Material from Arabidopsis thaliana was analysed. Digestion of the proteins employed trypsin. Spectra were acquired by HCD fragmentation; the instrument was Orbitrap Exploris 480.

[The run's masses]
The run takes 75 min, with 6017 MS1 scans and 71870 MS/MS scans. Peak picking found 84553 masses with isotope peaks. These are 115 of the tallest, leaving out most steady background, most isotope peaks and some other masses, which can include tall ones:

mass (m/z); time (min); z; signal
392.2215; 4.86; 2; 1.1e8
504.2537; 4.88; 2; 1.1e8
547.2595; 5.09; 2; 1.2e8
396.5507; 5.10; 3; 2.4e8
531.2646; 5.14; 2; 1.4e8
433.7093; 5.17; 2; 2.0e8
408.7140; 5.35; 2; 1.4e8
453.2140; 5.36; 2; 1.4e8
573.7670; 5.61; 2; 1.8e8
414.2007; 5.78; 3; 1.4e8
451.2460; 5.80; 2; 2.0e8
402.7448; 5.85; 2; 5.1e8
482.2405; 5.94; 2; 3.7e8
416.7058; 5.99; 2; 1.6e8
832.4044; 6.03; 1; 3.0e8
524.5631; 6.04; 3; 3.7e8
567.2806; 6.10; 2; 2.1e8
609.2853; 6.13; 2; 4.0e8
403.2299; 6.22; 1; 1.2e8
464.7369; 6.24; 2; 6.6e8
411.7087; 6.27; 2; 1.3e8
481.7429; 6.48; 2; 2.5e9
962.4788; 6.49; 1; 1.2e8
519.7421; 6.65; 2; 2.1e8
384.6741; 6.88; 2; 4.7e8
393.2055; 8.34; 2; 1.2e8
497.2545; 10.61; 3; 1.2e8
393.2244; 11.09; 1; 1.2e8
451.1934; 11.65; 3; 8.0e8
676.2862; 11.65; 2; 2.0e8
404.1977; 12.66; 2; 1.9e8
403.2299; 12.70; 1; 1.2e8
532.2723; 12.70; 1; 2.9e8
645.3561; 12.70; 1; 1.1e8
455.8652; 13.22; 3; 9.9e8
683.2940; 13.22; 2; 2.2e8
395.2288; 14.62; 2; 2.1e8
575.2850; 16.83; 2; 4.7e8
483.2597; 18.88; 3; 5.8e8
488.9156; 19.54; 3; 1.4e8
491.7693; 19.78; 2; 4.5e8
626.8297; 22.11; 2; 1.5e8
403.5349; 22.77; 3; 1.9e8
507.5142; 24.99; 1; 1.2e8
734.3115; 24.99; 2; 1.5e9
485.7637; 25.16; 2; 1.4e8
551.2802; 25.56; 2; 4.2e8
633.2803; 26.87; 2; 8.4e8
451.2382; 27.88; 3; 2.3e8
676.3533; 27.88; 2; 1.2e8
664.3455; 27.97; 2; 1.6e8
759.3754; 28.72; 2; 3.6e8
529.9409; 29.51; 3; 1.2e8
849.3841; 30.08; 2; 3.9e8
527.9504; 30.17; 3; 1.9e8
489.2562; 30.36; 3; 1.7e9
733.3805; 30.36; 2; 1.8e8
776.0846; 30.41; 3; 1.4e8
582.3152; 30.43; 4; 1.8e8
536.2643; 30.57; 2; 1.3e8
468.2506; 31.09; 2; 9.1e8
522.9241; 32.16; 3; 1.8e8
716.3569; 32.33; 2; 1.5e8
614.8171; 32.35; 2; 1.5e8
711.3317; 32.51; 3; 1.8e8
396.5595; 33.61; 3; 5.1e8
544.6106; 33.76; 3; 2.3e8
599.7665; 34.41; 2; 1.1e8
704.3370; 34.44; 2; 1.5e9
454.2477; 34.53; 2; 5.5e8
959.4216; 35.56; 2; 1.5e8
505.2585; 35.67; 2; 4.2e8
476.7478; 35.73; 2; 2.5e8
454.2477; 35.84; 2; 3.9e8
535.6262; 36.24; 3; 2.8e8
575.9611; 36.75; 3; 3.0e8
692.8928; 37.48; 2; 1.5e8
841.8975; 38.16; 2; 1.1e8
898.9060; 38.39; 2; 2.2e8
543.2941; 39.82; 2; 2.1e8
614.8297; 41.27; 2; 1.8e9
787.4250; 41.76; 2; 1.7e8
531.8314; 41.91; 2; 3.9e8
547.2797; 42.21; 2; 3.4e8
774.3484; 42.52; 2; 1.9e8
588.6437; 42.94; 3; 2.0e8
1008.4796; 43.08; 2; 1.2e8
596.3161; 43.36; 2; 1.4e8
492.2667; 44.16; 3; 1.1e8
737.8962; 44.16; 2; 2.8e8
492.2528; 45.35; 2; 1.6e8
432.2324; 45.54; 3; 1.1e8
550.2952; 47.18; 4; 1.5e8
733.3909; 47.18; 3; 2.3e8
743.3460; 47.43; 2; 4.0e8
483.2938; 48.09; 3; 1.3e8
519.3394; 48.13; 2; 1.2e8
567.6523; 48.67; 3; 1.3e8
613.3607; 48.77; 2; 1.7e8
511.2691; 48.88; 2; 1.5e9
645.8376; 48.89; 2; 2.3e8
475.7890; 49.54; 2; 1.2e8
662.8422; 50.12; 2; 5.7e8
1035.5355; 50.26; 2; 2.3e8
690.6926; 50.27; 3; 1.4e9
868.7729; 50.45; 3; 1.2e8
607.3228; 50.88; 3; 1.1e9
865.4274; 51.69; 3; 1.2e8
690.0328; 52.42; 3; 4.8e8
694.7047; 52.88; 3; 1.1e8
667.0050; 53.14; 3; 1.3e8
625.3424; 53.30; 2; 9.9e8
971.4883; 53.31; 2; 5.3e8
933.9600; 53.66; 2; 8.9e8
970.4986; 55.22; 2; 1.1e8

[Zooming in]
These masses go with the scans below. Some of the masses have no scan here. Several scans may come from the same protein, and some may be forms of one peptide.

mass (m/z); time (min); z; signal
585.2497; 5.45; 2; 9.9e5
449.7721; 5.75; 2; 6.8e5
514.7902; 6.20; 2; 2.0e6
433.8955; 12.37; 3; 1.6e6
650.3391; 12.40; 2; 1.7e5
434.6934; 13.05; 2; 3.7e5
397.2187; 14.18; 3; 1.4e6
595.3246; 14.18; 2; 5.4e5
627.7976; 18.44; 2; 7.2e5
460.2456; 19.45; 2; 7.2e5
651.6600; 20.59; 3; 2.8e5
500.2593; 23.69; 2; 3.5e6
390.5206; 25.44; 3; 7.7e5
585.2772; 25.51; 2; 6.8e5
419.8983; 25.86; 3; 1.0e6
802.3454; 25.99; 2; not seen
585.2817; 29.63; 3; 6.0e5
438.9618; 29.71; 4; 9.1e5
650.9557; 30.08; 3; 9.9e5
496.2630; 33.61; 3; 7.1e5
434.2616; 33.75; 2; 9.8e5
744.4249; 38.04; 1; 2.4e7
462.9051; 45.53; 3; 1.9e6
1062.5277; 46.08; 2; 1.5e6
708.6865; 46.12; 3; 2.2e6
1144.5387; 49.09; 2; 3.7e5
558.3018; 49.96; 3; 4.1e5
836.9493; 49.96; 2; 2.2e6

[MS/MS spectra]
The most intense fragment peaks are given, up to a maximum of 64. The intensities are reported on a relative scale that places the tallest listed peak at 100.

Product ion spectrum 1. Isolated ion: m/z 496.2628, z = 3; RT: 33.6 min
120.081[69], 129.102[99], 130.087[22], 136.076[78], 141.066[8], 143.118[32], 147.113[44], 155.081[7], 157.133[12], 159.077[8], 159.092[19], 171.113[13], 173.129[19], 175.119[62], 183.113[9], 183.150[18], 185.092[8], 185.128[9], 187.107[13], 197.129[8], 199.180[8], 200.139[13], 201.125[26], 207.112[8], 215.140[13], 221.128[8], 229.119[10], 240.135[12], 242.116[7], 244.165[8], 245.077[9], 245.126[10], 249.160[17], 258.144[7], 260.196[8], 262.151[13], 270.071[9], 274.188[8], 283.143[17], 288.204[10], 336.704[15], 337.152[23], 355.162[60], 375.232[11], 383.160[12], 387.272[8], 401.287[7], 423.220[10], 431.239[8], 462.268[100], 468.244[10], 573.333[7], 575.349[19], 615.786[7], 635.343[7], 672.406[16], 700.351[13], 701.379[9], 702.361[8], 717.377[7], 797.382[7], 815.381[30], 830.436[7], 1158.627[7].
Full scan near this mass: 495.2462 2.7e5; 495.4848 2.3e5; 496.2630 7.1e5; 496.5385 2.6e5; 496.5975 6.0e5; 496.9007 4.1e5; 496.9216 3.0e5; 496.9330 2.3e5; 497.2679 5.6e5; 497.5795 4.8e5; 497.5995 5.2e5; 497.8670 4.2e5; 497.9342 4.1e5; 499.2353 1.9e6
Best candidate: AKELEEDPISLSR
Estimated confidence: confident
Labelled peaks:
m/z 175.12: y1
m/z 183.11: b2-NH3
m/z 200.14: b2
m/z 245.13: y2-NH3
m/z 262.15: y2
m/z 336.70: y6++
m/z 375.23: y3
m/z 462.27: y4
m/z 575.35: y5
m/z 672.41: y6
m/z 700.35: b6
m/z 815.38: b7

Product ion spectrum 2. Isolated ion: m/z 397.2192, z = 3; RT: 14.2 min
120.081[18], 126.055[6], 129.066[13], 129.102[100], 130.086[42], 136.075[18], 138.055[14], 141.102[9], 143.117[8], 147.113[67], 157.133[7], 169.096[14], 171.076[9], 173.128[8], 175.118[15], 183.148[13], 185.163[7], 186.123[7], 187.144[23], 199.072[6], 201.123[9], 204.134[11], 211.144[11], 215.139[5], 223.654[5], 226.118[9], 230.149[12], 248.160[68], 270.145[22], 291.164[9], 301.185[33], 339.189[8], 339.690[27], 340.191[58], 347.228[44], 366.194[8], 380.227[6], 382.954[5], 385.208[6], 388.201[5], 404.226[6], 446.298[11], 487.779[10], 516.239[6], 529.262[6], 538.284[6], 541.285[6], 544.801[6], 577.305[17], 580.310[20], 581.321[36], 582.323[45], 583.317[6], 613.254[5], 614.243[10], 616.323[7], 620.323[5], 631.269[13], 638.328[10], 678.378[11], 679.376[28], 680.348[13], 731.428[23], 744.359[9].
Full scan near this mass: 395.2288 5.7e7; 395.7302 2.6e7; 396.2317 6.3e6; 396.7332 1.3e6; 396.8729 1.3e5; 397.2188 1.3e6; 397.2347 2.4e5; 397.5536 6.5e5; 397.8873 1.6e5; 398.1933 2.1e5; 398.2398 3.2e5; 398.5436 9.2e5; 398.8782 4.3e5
Best candidate: TNDKGDLVVTK
Estimated confidence: confident
Labelled peaks:
m/z 129.10: y1-H2O
m/z 130.09: y1-NH3
m/z 147.11: y1
m/z 199.07: b2-NH3
m/z 215.14: y4-NH3++
m/z 223.65: y4++
m/z 230.15: y2-H2O
m/z 248.16: y2
m/z 347.23: y3
m/z 385.21: internal-GDLV
m/z 446.30: y4
m/z 487.78: y9++
m/z 516.24: b5
m/z 544.80: y10++
m/z 613.25: b6-H2O
m/z 614.24: b6-NH3
m/z 631.27: b6
m/z 731.43: y7
m/z 744.36: b7

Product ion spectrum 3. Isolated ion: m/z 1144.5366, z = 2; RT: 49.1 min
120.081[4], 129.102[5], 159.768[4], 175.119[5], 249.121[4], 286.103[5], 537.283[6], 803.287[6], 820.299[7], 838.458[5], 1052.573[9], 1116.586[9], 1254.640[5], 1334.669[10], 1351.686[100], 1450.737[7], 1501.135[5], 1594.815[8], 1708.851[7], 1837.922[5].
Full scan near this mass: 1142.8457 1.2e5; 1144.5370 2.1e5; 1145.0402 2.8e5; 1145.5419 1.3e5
Best candidate: DSTFENGSVPSDTLTSINTFR
Estimated confidence: confident
Labelled peaks:
m/z 120.08: immonium F
m/z 175.12: y1
m/z 286.10: b3-H2O
m/z 537.28: y4
m/z 820.30: b8-H2O
m/z 838.46: y7
m/z 1052.57: y9
m/z 1254.64: y11
m/z 1334.67: y12-NH3
m/z 1351.69: y12
m/z 1450.74: y13
m/z 1594.82: y15
m/z 1708.85: y16
m/z 1837.92: y17

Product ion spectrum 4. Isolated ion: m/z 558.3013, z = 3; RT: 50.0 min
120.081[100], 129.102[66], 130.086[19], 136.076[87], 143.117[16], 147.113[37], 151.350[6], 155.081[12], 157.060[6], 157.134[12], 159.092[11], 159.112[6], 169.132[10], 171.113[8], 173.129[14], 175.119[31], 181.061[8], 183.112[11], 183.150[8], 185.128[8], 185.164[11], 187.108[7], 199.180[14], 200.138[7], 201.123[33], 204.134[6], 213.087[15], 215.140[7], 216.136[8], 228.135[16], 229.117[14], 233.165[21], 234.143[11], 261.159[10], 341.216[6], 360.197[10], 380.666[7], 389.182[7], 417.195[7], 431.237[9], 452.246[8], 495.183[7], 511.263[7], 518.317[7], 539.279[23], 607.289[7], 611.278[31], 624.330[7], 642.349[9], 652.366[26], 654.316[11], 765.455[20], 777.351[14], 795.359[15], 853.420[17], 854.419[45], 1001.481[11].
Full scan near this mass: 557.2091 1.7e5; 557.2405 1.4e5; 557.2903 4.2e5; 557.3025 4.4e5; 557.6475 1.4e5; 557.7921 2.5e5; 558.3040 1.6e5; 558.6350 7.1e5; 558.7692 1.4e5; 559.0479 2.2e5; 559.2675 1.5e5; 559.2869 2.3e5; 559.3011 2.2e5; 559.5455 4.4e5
Best candidate: VPGNENPSILISFASK
Estimated confidence: confident
Labelled peaks:
m/z 120.08: immonium F
m/z 129.10: y1-H2O
m/z 130.09: y1-NH3
m/z 147.11: y1
m/z 169.13: a2
m/z 216.14: y2-H2O
m/z 234.14: y2
m/z 452.25: y4
m/z 539.28: y5
m/z 611.28: b6
m/z 652.37: y6
m/z 765.46: y7
m/z 777.35: b8-H2O
m/z 795.36: b8

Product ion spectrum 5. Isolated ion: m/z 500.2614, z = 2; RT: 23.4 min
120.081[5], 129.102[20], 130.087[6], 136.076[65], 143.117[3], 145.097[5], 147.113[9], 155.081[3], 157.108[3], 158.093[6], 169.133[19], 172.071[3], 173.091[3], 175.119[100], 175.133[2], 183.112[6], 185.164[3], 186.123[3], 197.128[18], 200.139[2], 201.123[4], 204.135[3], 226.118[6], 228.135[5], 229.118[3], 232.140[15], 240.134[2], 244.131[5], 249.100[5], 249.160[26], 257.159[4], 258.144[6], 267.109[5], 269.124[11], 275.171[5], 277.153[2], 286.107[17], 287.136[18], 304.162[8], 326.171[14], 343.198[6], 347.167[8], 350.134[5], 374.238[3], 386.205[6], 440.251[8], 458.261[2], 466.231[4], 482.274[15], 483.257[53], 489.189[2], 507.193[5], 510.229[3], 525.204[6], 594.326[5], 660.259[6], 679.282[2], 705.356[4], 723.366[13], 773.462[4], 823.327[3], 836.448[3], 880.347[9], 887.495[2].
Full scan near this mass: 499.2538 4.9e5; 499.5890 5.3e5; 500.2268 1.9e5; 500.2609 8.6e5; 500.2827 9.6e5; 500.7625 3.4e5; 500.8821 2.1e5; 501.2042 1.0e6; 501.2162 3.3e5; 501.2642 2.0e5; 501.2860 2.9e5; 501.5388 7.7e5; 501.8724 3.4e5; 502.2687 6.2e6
Best candidate: YIEGYVQK
Estimated confidence: confident
Labelled peaks:
m/z 129.10: y1-H2O
m/z 130.09: y1-NH3
m/z 136.08: immonium Y
m/z 147.11: y1
m/z 249.16: a2
m/z 257.16: y2-H2O
m/z 258.14: y2-NH3
m/z 275.17: y2
m/z 277.15: b2
m/z 350.13: internal-EGY
m/z 374.24: y3
m/z 594.33: y5
m/z 705.36: y6-H2O
m/z 723.37: y6
m/z 836.45: y7

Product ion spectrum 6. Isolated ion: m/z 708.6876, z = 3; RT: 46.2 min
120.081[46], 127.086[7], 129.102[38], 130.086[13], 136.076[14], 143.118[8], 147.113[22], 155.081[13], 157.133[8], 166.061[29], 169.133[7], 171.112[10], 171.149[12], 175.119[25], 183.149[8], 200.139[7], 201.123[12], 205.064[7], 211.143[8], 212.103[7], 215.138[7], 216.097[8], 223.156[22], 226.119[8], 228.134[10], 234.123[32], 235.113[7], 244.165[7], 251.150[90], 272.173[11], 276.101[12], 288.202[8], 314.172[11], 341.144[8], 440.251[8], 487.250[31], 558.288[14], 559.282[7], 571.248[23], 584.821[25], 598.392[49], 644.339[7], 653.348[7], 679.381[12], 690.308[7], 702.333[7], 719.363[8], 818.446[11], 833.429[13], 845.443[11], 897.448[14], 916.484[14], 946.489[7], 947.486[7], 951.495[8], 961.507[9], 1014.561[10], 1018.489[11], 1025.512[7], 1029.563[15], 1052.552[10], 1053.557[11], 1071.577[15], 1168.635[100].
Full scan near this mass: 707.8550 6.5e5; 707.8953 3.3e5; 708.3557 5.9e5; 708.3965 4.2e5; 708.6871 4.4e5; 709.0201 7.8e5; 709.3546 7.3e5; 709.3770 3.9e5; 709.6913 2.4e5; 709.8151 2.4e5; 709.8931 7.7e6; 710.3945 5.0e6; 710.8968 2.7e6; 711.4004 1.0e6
Best candidate: VSGPVVVADGM[Oxidation]AGAAM[Oxidation]YELVR
Estimated confidence: probable
Labelled peaks:
m/z 136.08: immonium Y
m/z 175.12: y1
m/z 226.12: b3-H2O
m/z 440.25: b5
m/z 679.38: y5
m/z 897.45: y7
m/z 961.51: y9-CH4SO
m/z 1025.51: y9

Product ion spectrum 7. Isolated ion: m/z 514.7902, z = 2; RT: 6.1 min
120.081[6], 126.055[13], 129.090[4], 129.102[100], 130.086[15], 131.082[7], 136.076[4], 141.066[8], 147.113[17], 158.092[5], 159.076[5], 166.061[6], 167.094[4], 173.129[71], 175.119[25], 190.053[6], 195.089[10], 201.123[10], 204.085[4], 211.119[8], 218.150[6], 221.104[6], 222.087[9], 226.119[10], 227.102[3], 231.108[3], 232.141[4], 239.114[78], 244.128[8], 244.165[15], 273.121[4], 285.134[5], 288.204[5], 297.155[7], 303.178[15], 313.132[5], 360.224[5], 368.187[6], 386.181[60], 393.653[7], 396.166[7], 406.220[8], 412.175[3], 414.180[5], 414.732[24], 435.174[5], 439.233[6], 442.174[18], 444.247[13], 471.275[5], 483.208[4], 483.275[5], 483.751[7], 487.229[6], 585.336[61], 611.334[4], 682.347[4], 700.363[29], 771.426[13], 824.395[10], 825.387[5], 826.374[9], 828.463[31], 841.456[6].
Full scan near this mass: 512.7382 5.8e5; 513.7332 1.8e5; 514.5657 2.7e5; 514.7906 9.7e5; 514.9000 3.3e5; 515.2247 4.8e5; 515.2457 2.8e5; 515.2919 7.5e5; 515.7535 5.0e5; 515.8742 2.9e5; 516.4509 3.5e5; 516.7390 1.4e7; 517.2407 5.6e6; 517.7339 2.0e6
Best candidate: SIKDPQAAAK
Estimated confidence: confident
Labelled peaks:
m/z 129.10: y1-H2O
m/z 130.09: y1-NH3
m/z 147.11: y1
m/z 173.13: a2
m/z 201.12: b2
m/z 218.15: y2
m/z 297.16: internal-PQA
m/z 360.22: y4
m/z 406.22: b8++
m/z 414.73: y8++
m/z 439.23: internal-PQAAA
m/z 444.25: b4
m/z 471.28: y9++
m/z 585.34: y6
m/z 682.35: y7-H2O
m/z 700.36: y7
m/z 828.46: y8

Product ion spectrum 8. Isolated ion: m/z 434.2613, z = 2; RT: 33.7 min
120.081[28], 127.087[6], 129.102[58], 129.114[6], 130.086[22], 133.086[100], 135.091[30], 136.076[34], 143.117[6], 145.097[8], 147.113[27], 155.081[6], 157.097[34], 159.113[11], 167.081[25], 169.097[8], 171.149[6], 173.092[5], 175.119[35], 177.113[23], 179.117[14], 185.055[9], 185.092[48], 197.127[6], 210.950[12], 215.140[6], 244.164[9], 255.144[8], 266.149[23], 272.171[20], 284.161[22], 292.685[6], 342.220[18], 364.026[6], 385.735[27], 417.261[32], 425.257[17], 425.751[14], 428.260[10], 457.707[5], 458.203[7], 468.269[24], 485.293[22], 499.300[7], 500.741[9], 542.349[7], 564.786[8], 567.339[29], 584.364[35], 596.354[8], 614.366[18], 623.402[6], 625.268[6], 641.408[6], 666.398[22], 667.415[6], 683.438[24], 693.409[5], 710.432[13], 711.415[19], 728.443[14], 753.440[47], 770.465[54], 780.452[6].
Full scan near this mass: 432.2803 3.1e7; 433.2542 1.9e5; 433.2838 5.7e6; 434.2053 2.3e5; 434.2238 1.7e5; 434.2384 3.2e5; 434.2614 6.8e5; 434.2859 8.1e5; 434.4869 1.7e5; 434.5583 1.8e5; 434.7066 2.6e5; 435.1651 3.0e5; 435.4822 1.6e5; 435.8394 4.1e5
Best candidate: PSVVGRPR
Estimated confidence: confident
Labelled peaks:
m/z 129.11: immonium R
m/z 157.10: a2
m/z 167.08: b2-H2O
m/z 175.12: y1
m/z 185.09: b2
m/z 255.14: y2-NH3
m/z 266.15: b3-H2O
m/z 272.17: y2
m/z 284.16: b3
m/z 292.69: y5++
m/z 342.22: y6++
m/z 385.74: y7++
m/z 425.26: precursor-H2O++
m/z 425.75: precursor-NH3++
m/z 468.27: y4-NH3
m/z 485.29: y4
m/z 567.34: y5-NH3
m/z 584.36: y5
m/z 596.35: b6
m/z 666.40: y6-NH3
m/z 683.44: y6
m/z 693.41: b7
m/z 753.44: y7-NH3
m/z 770.47: y7

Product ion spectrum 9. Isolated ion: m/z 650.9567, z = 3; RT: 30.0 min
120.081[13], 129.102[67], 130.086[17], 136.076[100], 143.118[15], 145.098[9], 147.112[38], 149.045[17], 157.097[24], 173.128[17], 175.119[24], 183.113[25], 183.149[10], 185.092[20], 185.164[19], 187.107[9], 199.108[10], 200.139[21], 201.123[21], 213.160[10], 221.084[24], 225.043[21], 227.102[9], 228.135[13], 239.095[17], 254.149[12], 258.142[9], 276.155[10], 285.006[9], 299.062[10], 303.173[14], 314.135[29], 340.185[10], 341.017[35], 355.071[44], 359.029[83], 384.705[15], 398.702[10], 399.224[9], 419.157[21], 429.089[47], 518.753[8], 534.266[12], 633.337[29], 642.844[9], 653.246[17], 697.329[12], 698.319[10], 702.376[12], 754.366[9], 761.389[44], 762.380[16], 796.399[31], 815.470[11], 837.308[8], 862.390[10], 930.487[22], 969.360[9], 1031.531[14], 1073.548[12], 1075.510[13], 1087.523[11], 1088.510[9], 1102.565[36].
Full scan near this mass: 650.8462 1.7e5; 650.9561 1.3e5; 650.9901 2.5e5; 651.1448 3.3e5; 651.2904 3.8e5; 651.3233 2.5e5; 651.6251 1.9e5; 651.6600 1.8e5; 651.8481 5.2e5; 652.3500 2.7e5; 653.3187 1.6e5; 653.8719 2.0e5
Best candidate: YPIEHGVVSNW[Oxidation]DDM[Oxidation]EK
Estimated confidence: possible
Labelled peaks:
m/z 129.10: y1-H2O
m/z 130.09: y1-NH3
m/z 136.08: immonium Y
m/z 147.11: y1
m/z 258.14: y2-H2O
m/z 276.16: y2
m/z 340.19: internal-PIE
m/z 398.70: b7++
m/z 419.16: y6-H2O++
m/z 534.27: internal-PIEHG
m/z 633.34: internal-PIEHGV
m/z 653.25: y5
m/z 697.33: b6
m/z 698.32: b12-H2O++
m/z 796.40: b7
m/z 837.31: y6-H2O
m/z 969.36: y7

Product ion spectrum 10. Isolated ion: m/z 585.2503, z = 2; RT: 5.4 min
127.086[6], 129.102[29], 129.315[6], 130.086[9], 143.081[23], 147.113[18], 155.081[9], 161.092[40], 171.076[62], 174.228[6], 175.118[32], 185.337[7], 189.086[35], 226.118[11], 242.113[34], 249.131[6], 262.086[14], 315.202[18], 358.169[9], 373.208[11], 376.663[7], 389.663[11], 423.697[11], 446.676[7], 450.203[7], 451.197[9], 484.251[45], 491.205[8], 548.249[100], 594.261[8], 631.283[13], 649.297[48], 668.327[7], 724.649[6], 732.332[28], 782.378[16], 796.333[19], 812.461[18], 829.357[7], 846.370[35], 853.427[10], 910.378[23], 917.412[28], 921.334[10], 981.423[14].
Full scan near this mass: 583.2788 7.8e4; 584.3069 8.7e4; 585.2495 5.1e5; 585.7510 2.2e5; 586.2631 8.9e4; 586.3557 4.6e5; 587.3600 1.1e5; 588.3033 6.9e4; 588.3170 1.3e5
Best candidate: STANM[Oxidation]TPM[Oxidation]ER
Estimated confidence: confident
Labelled peaks:
m/z 161.09: a2
m/z 171.08: b2-H2O
m/z 175.12: y1
m/z 189.09: b2
m/z 242.11: b3-H2O
m/z 262.09: internal-NM[Oxidation]
m/z 389.66: y6-H2O++
m/z 451.20: y3
m/z 484.25: y4-CH4SO
m/z 491.21: y8++
m/z 548.25: y4
m/z 631.28: y5-H2O
m/z 649.30: y5
m/z 732.33: y6-CH4SO
m/z 796.33: y6
m/z 910.38: y7
m/z 917.41: y8-CH4SO
m/z 981.42: y8

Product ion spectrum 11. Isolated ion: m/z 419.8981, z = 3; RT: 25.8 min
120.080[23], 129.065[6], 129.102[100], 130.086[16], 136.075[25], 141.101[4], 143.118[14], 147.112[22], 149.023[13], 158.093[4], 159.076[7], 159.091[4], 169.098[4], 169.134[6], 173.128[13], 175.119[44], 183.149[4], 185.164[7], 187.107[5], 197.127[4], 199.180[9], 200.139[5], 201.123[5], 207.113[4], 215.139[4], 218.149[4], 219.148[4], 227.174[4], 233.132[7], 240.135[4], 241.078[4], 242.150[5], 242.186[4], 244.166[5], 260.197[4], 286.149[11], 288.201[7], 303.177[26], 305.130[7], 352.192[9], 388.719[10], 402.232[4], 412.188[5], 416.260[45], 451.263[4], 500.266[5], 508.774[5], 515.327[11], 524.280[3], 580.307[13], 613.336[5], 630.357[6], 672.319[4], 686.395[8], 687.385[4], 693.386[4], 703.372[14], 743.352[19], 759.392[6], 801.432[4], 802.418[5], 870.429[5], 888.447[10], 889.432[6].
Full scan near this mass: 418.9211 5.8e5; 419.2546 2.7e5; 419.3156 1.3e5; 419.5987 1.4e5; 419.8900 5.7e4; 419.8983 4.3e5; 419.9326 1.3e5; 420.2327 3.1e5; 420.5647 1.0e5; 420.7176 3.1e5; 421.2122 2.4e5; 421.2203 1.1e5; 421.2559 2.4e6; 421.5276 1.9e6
Best candidate: AGLKEEDVLQR
Estimated confidence: confident
Labelled peaks:
m/z 129.07: b2
m/z 158.09: y1-NH3
m/z 175.12: y1
m/z 242.15: b3
m/z 286.15: y2-NH3
m/z 303.18: y2
m/z 416.26: y3
m/z 508.77: y8++
m/z 515.33: y4
m/z 613.34: y5-NH3
m/z 630.36: y5
m/z 743.35: b7
m/z 759.39: y6
m/z 870.43: y7-H2O
m/z 888.45: y7

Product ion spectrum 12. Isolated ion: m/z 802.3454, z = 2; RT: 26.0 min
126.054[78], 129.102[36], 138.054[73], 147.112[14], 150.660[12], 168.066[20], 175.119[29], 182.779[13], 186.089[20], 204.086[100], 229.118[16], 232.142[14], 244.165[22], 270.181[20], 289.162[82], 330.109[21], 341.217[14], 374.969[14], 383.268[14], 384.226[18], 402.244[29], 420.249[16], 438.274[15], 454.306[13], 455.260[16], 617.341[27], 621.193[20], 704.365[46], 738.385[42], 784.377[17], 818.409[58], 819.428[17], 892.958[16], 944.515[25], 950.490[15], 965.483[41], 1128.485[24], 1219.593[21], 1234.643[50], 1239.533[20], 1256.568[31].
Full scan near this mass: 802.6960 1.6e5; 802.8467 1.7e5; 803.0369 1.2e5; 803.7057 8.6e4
Best candidate: no reliable match

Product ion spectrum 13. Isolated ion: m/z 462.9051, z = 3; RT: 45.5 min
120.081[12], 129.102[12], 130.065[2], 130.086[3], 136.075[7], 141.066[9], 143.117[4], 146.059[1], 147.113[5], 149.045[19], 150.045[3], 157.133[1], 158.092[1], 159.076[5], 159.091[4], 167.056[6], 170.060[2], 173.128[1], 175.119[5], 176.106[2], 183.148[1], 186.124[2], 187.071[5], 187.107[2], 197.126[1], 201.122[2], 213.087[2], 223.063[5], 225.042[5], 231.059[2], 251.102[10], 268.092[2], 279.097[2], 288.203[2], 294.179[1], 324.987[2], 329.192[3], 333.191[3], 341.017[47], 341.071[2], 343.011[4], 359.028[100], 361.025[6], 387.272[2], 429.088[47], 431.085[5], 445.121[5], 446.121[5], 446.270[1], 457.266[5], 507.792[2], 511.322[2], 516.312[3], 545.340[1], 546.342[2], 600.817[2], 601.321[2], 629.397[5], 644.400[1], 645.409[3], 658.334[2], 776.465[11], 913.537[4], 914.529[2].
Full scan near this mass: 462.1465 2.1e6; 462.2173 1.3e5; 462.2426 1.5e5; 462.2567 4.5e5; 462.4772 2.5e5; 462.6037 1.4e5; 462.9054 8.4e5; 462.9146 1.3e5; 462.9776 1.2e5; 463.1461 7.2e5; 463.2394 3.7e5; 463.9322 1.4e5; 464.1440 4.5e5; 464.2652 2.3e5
Best candidate: ADDATHFLEVIR
Estimated confidence: confident
Labelled peaks:
m/z 120.08: immonium F
m/z 158.09: y1-NH3
m/z 159.08: a2
m/z 175.12: y1
m/z 187.07: b2
m/z 288.20: y2
m/z 387.27: y3
m/z 457.27: y7++
m/z 507.79: y8++
m/z 516.31: y4
m/z 600.82: y10++
m/z 601.32: y10++ isotope
m/z 629.40: y5
m/z 658.33: y11++
m/z 776.47: y6

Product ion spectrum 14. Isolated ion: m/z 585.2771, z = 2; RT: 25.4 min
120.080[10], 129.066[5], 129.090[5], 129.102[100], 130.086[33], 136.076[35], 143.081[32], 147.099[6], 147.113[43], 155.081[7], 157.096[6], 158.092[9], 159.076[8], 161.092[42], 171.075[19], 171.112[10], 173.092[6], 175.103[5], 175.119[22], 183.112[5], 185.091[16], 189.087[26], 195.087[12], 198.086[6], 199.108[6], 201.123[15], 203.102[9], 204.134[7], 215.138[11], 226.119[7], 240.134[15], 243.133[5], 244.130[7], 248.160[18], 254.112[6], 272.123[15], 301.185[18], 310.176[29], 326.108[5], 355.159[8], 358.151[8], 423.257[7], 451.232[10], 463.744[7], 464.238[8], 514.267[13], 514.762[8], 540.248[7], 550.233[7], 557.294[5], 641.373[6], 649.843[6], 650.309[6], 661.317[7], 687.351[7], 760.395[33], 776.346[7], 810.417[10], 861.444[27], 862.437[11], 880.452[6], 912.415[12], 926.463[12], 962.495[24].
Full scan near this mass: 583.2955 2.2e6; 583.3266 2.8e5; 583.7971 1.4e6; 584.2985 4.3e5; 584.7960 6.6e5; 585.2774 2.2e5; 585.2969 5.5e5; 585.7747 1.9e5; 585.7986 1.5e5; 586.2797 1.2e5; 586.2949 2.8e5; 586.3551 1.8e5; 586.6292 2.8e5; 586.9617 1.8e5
Best candidate: EKDFWTDTK
Estimated confidence: confident
Labelled peaks:
m/z 120.08: immonium F
m/z 129.10: y1-H2O
m/z 130.09: y1-NH3
m/z 147.11: y1
m/z 240.13: b2-H2O
m/z 248.16: y2
m/z 355.16: b3-H2O
m/z 464.24: y4
m/z 650.31: y5
m/z 912.42: y7

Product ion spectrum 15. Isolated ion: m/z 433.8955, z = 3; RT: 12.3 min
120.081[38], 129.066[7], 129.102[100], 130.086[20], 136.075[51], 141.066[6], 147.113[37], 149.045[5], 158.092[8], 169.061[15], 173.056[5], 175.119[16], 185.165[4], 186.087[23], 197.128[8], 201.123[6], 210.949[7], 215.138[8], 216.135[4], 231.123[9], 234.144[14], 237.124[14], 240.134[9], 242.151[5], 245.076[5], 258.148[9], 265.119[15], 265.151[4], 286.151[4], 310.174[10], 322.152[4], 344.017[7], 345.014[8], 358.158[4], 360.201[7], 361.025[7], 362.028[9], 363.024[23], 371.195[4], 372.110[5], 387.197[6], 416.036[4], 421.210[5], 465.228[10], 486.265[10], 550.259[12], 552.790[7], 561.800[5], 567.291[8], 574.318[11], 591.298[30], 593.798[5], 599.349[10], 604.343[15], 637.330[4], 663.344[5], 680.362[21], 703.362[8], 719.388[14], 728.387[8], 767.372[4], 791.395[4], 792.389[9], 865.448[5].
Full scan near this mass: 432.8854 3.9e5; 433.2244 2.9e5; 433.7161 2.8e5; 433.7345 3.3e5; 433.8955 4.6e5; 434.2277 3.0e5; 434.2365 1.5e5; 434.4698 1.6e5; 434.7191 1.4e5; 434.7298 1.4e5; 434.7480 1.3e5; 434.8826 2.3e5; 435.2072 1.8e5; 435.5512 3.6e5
Best candidate: IEKHELVEM[Oxidation]R
Estimated confidence: probable
Labelled peaks:
m/z 158.09: y1-NH3
m/z 175.12: y1
m/z 215.14: a2
m/z 322.15: y2
m/z 387.20: y3-CH4SO
m/z 465.23: y7++
m/z 486.27: y4-CH4SO
m/z 550.26: y4
m/z 561.80: y9-CH4SO++
m/z 593.80: y9++
m/z 599.35: y5-CH4SO
m/z 637.33: b5
m/z 663.34: y5
m/z 728.39: y6-CH4SO
m/z 792.39: y6
m/z 865.45: y7-CH4SO

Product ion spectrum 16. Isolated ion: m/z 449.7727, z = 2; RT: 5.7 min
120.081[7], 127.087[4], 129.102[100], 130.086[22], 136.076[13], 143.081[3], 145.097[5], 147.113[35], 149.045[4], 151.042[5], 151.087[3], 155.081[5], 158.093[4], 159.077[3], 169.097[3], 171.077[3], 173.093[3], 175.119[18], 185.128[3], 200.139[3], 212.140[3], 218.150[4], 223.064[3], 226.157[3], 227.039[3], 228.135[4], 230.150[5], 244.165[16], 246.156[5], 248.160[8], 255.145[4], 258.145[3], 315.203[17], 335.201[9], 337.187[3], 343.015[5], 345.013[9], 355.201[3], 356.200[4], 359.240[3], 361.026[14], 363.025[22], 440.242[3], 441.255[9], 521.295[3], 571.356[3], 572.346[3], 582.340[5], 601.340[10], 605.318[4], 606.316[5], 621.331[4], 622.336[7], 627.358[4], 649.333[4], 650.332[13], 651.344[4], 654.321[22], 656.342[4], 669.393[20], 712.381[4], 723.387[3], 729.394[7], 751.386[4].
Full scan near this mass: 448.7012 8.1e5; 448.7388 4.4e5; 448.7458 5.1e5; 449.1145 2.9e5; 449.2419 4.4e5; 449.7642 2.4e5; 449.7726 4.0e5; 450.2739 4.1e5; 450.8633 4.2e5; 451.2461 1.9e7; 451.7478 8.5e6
Best candidate: KTPASVPAK
Estimated confidence: confident
Labelled peaks:
m/z 129.10: y1-H2O
m/z 130.09: y1-NH3
m/z 147.11: y1
m/z 200.14: y2-H2O
m/z 212.14: b2-H2O
m/z 218.15: y2
m/z 230.15: b2
m/z 258.15: internal-ASV
m/z 315.20: y3
m/z 335.20: y7++
m/z 355.20: internal-PASV
m/z 441.26: precursor-NH3++
m/z 572.35: y6
m/z 669.39: y7

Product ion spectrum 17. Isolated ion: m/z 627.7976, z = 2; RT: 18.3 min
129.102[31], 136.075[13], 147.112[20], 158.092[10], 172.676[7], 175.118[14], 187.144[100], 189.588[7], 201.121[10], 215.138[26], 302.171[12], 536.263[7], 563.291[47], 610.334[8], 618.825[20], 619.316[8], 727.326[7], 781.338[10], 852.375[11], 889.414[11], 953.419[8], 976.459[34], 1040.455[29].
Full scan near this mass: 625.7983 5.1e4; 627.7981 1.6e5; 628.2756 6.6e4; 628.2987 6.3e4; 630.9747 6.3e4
Best candidate: TISVDENTTM[Oxidation]K
Estimated confidence: probable
Labelled peaks:
m/z 129.10: y1-H2O
m/z 147.11: y1
m/z 187.14: a2
m/z 201.12: internal-IS
m/z 215.14: b2
m/z 302.17: b3
m/z 953.42: y8
m/z 976.46: y9-CH4SO
m/z 1040.46: y9

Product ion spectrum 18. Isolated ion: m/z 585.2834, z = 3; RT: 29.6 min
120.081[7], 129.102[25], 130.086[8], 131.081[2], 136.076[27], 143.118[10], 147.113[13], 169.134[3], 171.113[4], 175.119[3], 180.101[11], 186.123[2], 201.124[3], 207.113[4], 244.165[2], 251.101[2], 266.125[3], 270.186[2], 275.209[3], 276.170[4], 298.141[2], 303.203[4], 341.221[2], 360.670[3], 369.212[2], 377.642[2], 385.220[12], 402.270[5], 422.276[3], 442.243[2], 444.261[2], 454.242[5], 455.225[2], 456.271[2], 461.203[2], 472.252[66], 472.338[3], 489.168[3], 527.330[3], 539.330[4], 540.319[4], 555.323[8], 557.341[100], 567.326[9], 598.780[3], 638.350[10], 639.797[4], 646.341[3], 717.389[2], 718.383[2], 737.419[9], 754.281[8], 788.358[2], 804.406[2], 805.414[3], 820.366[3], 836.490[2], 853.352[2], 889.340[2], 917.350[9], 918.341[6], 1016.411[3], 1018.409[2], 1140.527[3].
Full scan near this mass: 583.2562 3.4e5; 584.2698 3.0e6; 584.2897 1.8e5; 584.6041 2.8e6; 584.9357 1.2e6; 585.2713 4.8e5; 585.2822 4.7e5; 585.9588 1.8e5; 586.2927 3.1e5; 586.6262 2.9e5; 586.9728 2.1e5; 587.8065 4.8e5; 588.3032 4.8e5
Best candidate: AGHPM[Oxidation]EDYVVSEFKK via the M+1 peak
Estimated confidence: confident
Labelled peaks:
m/z 120.08: immonium F
m/z 129.10: y1-H2O
m/z 130.09: y1-NH3
m/z 136.08: immonium Y
m/z 147.11: y1
m/z 266.13: b3
m/z 275.21: y2
m/z 369.21: y6++
m/z 377.64: b7++
m/z 422.28: y3
m/z 489.17: internal-PM[Oxidation]ED
m/z 638.35: y5
m/z 737.42: y6
m/z 754.28: b7
m/z 836.49: y7
m/z 853.35: b8-CH4SO
m/z 917.35: b8
m/z 1016.41: b9

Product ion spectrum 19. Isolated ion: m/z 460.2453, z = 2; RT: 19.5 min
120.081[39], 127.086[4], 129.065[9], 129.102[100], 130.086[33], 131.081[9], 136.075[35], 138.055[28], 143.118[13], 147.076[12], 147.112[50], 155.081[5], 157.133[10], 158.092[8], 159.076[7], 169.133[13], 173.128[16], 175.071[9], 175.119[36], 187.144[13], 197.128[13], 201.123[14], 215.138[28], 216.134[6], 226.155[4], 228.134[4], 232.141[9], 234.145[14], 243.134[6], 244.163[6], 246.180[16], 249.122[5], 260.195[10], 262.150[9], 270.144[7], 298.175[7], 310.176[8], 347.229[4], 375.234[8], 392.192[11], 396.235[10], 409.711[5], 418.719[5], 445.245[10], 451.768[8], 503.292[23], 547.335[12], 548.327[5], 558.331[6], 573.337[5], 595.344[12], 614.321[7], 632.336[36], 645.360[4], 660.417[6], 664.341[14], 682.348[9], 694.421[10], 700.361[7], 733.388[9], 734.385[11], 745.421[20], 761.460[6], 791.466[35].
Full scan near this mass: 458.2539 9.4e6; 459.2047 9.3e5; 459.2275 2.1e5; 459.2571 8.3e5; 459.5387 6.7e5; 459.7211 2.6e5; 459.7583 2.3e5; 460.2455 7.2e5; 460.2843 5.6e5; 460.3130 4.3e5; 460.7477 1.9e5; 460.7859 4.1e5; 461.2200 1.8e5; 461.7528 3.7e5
Best candidate: SSLEQISR
Estimated confidence: confident
Labelled peaks:
m/z 147.08: a2
m/z 158.09: y1-NH3
m/z 175.07: b2
m/z 175.12: y1
m/z 262.15: y2
m/z 270.14: b3-H2O
m/z 375.23: y3
m/z 503.29: y4
m/z 614.32: y5-H2O
m/z 632.34: y5
m/z 745.42: y6

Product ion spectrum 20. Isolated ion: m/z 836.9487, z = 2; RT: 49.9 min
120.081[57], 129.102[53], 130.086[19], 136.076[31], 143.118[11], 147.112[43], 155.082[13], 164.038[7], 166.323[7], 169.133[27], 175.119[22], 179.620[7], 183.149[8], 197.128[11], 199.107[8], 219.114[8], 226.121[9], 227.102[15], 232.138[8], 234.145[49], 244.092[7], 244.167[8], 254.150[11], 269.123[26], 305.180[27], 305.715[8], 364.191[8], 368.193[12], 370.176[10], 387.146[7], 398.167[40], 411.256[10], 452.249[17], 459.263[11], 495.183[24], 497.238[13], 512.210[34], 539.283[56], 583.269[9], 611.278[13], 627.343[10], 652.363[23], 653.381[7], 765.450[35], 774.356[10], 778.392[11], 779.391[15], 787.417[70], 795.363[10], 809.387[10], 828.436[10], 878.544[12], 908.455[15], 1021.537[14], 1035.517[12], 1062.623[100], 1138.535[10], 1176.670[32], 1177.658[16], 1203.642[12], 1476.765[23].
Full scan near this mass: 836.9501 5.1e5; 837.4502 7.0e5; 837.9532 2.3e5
The same neutral mass as scan 4, in a different charge state and at about the same time. The peaks in common include scan 4's b6, b8, y1, y2, y4, y5, y6 and y7.
Best candidate: VPGNENPSILISFASK
Estimated confidence: confident
Labelled peaks:
m/z 120.08: immonium F
m/z 129.10: y1-H2O
m/z 130.09: y1-NH3
m/z 147.11: y1
m/z 155.08: internal-PG
m/z 169.13: a2
m/z 197.13: b2
m/z 219.11: internal-FA
m/z 234.15: y2
m/z 244.09: internal-NE
m/z 254.15: b3
m/z 269.12: internal-PGN
m/z 305.18: y3
m/z 368.19: b4
m/z 398.17: internal-PGNE
m/z 452.25: y4
m/z 497.24: b5
m/z 512.21: internal-PGNEN
m/z 539.28: y5
m/z 611.28: b6
m/z 652.36: y6
m/z 765.45: y7
m/z 787.42: y15++
m/z 795.36: b8
m/z 828.44: precursor-NH3++
m/z 878.54: y8
m/z 908.46: b9
m/z 1021.54: b10
m/z 1062.62: y10
m/z 1176.67: y11
m/z 1203.64: b12-H2O
m/z 1476.77: y14

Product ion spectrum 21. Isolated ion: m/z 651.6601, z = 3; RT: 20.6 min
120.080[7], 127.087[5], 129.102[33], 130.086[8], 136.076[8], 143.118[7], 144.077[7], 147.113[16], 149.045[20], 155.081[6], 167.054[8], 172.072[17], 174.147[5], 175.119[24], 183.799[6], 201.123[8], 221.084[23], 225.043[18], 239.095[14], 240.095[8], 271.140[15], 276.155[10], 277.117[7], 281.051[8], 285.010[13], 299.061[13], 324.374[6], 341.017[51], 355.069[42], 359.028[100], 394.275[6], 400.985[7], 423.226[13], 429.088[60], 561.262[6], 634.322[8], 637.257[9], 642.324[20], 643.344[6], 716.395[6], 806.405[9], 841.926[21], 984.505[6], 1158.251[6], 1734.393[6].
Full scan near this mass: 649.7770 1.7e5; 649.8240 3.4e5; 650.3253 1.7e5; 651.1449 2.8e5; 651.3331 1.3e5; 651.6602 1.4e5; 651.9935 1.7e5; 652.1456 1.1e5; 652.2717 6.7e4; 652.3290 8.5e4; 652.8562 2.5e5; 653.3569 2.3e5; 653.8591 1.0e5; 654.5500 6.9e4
Best candidate: NGVASQLSVDHEPSKEQK
Estimated confidence: probable
Labelled peaks:
m/z 129.10: y1-H2O
m/z 130.09: y1-NH3
m/z 144.08: a2
m/z 147.11: y1
m/z 172.07: b2
m/z 271.14: b3
m/z 423.23: y7++
m/z 642.32: y11++
m/z 716.40: y6
m/z 806.41: y14++
m/z 841.93: y15++

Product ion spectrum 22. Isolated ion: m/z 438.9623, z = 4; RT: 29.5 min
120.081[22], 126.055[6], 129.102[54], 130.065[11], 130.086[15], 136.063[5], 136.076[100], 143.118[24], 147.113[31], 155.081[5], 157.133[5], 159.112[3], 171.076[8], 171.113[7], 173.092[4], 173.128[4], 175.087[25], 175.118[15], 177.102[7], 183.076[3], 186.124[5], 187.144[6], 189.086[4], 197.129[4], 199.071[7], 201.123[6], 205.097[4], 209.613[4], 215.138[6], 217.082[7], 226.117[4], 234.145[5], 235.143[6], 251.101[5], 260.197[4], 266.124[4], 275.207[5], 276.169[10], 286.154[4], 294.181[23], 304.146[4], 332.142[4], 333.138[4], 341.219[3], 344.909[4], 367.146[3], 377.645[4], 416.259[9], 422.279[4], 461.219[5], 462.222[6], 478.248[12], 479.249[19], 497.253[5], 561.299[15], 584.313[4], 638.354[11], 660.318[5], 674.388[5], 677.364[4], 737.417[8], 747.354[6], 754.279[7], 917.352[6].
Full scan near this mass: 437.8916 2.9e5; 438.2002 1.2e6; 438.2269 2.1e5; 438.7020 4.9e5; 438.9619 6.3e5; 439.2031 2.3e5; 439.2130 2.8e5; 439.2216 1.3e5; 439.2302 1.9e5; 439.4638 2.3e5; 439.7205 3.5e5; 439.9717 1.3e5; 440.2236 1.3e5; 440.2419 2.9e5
Best candidate: AGHPM[Oxidation]EDYVVSEFKK
Estimated confidence: confident
Labelled peaks:
m/z 120.08: immonium F
m/z 129.10: y1-H2O
m/z 130.09: y1-NH3
m/z 136.08: immonium Y
m/z 147.11: y1
m/z 266.12: b3
m/z 275.21: y2
m/z 377.65: b7++
m/z 422.28: y3
m/z 638.35: y5
m/z 737.42: y6
m/z 754.28: b7
m/z 917.35: b8

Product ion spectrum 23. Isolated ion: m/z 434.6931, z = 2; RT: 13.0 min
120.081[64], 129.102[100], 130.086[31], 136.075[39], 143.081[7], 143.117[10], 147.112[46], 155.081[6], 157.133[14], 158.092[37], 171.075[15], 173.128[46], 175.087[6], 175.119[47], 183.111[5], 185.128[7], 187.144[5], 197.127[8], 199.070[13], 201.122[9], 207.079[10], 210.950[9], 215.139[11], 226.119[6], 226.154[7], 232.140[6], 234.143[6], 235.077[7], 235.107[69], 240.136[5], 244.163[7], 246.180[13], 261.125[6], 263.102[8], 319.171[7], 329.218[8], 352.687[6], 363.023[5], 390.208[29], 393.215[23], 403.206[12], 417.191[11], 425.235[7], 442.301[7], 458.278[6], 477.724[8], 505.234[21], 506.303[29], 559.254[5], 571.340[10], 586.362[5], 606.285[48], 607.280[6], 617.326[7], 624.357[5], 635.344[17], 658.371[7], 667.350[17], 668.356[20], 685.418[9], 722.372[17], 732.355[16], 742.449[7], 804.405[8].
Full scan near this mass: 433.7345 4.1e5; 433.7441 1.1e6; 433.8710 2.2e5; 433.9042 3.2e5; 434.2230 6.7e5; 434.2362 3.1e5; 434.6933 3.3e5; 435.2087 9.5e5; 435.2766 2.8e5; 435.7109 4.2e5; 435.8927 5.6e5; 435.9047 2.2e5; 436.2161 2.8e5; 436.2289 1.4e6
Best candidate: DFTDASGR
Estimated confidence: confident
Labelled peaks:
m/z 120.08: immonium F
m/z 158.09: y1-NH3
m/z 175.12: y1
m/z 232.14: y2
m/z 235.11: a2
m/z 263.10: b2
m/z 319.17: y3
m/z 390.21: y4
m/z 505.23: y5
m/z 606.29: y6

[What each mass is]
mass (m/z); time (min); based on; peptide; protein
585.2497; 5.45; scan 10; STANM[Oxidation]TPM[Oxidation]ER; UCH3
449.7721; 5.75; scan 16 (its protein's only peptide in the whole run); KTPASVPAK; SDH2-1 (rests on one peptide)
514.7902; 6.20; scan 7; SIKDPQAAAK; PPC3-1.2
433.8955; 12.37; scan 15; IEKHELVEM[Oxidation]R; CHC2 (or a close relative)
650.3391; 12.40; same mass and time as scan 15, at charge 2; IEKHELVEM[Oxidation]R; CHC2 (or a close relative)
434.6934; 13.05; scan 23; DFTDASGR; HISN4
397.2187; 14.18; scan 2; TNDKGDLVVTK; HISN4
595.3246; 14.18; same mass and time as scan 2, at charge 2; TNDKGDLVVTK; HISN4
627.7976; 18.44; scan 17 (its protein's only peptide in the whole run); TISVDENTTM[Oxidation]K; SFH3 (rests on one peptide)
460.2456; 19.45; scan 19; SSLEQISR; HISN4
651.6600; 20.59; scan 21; NGVASQLSVDHEPSKEQK; PPC3-1.2
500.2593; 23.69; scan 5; YIEGYVQK; CHC2 (or a close relative)
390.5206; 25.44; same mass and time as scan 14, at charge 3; EKDFWTDTK; PPC3-1.2
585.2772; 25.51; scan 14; EKDFWTDTK; PPC3-1.2
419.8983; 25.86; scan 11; AGLKEEDVLQR; SYCO
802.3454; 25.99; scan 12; not assigned; -
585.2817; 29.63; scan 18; AGHPM[Oxidation]EDYVVSEFKK via the M+1 peak; PPC3-1.2
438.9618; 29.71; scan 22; AGHPM[Oxidation]EDYVVSEFKK; PPC3-1.2
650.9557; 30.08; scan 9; YPIEHGVVSNW[Oxidation]DDM[Oxidation]EK (only a guess); ACT8 (or a close relative), if the peptide is right
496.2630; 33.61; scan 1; AKELEEDPISLSR; SYCO
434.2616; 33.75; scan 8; PSVVGRPR; ACT8 (or a close relative)
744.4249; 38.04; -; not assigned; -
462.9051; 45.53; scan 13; ADDATHFLEVIR; CHC2
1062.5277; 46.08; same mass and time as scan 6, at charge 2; VSGPVVVADGM[Oxidation]AGAAM[Oxidation]YELVR; VHA-A
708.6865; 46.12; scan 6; VSGPVVVADGM[Oxidation]AGAAM[Oxidation]YELVR; VHA-A
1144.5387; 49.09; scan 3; DSTFENGSVPSDTLTSINTFR; SYCO
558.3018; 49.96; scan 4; VPGNENPSILISFASK; CHC2 (or a close relative)
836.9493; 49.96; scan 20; VPGNENPSILISFASK; CHC2 (or a close relative)

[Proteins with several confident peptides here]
- Scans 1, 3 and 11: 3 peptides of Cysteine--tRNA ligase, chloroplastic/mitochondrial (SYCO, F4IPY2). These scans cover residues 141-153, 396-416 and 498-508 of its 563 residues.
- Scans 2, 19 and 23: 3 peptides of Imidazole glycerol phosphate synthase hisHF, chloroplastic (HISN4, Q9SZ30). These scans cover residues 292-302, 379-386 and 428-435 of its 592 residues.
- Scans 4, 5, 13, 15 and 20: 4 peptides of Clathrin heavy chain 2 (CHC2, Q0WLB5). These scans cover residues 216-231, 813-820, 1145-1156 and 1513-1522 of its 1703 residues. 3 of the peptides could also come from a close relative.
- Scans 7, 14, 18, 21 and 22: 4 peptides of Probable protein phosphatase 2C 20 (PPC3-1.2, Q9SIU8). These scans cover residues 41-55, 90-98, 152-169 and 247-256 of its 290 residues.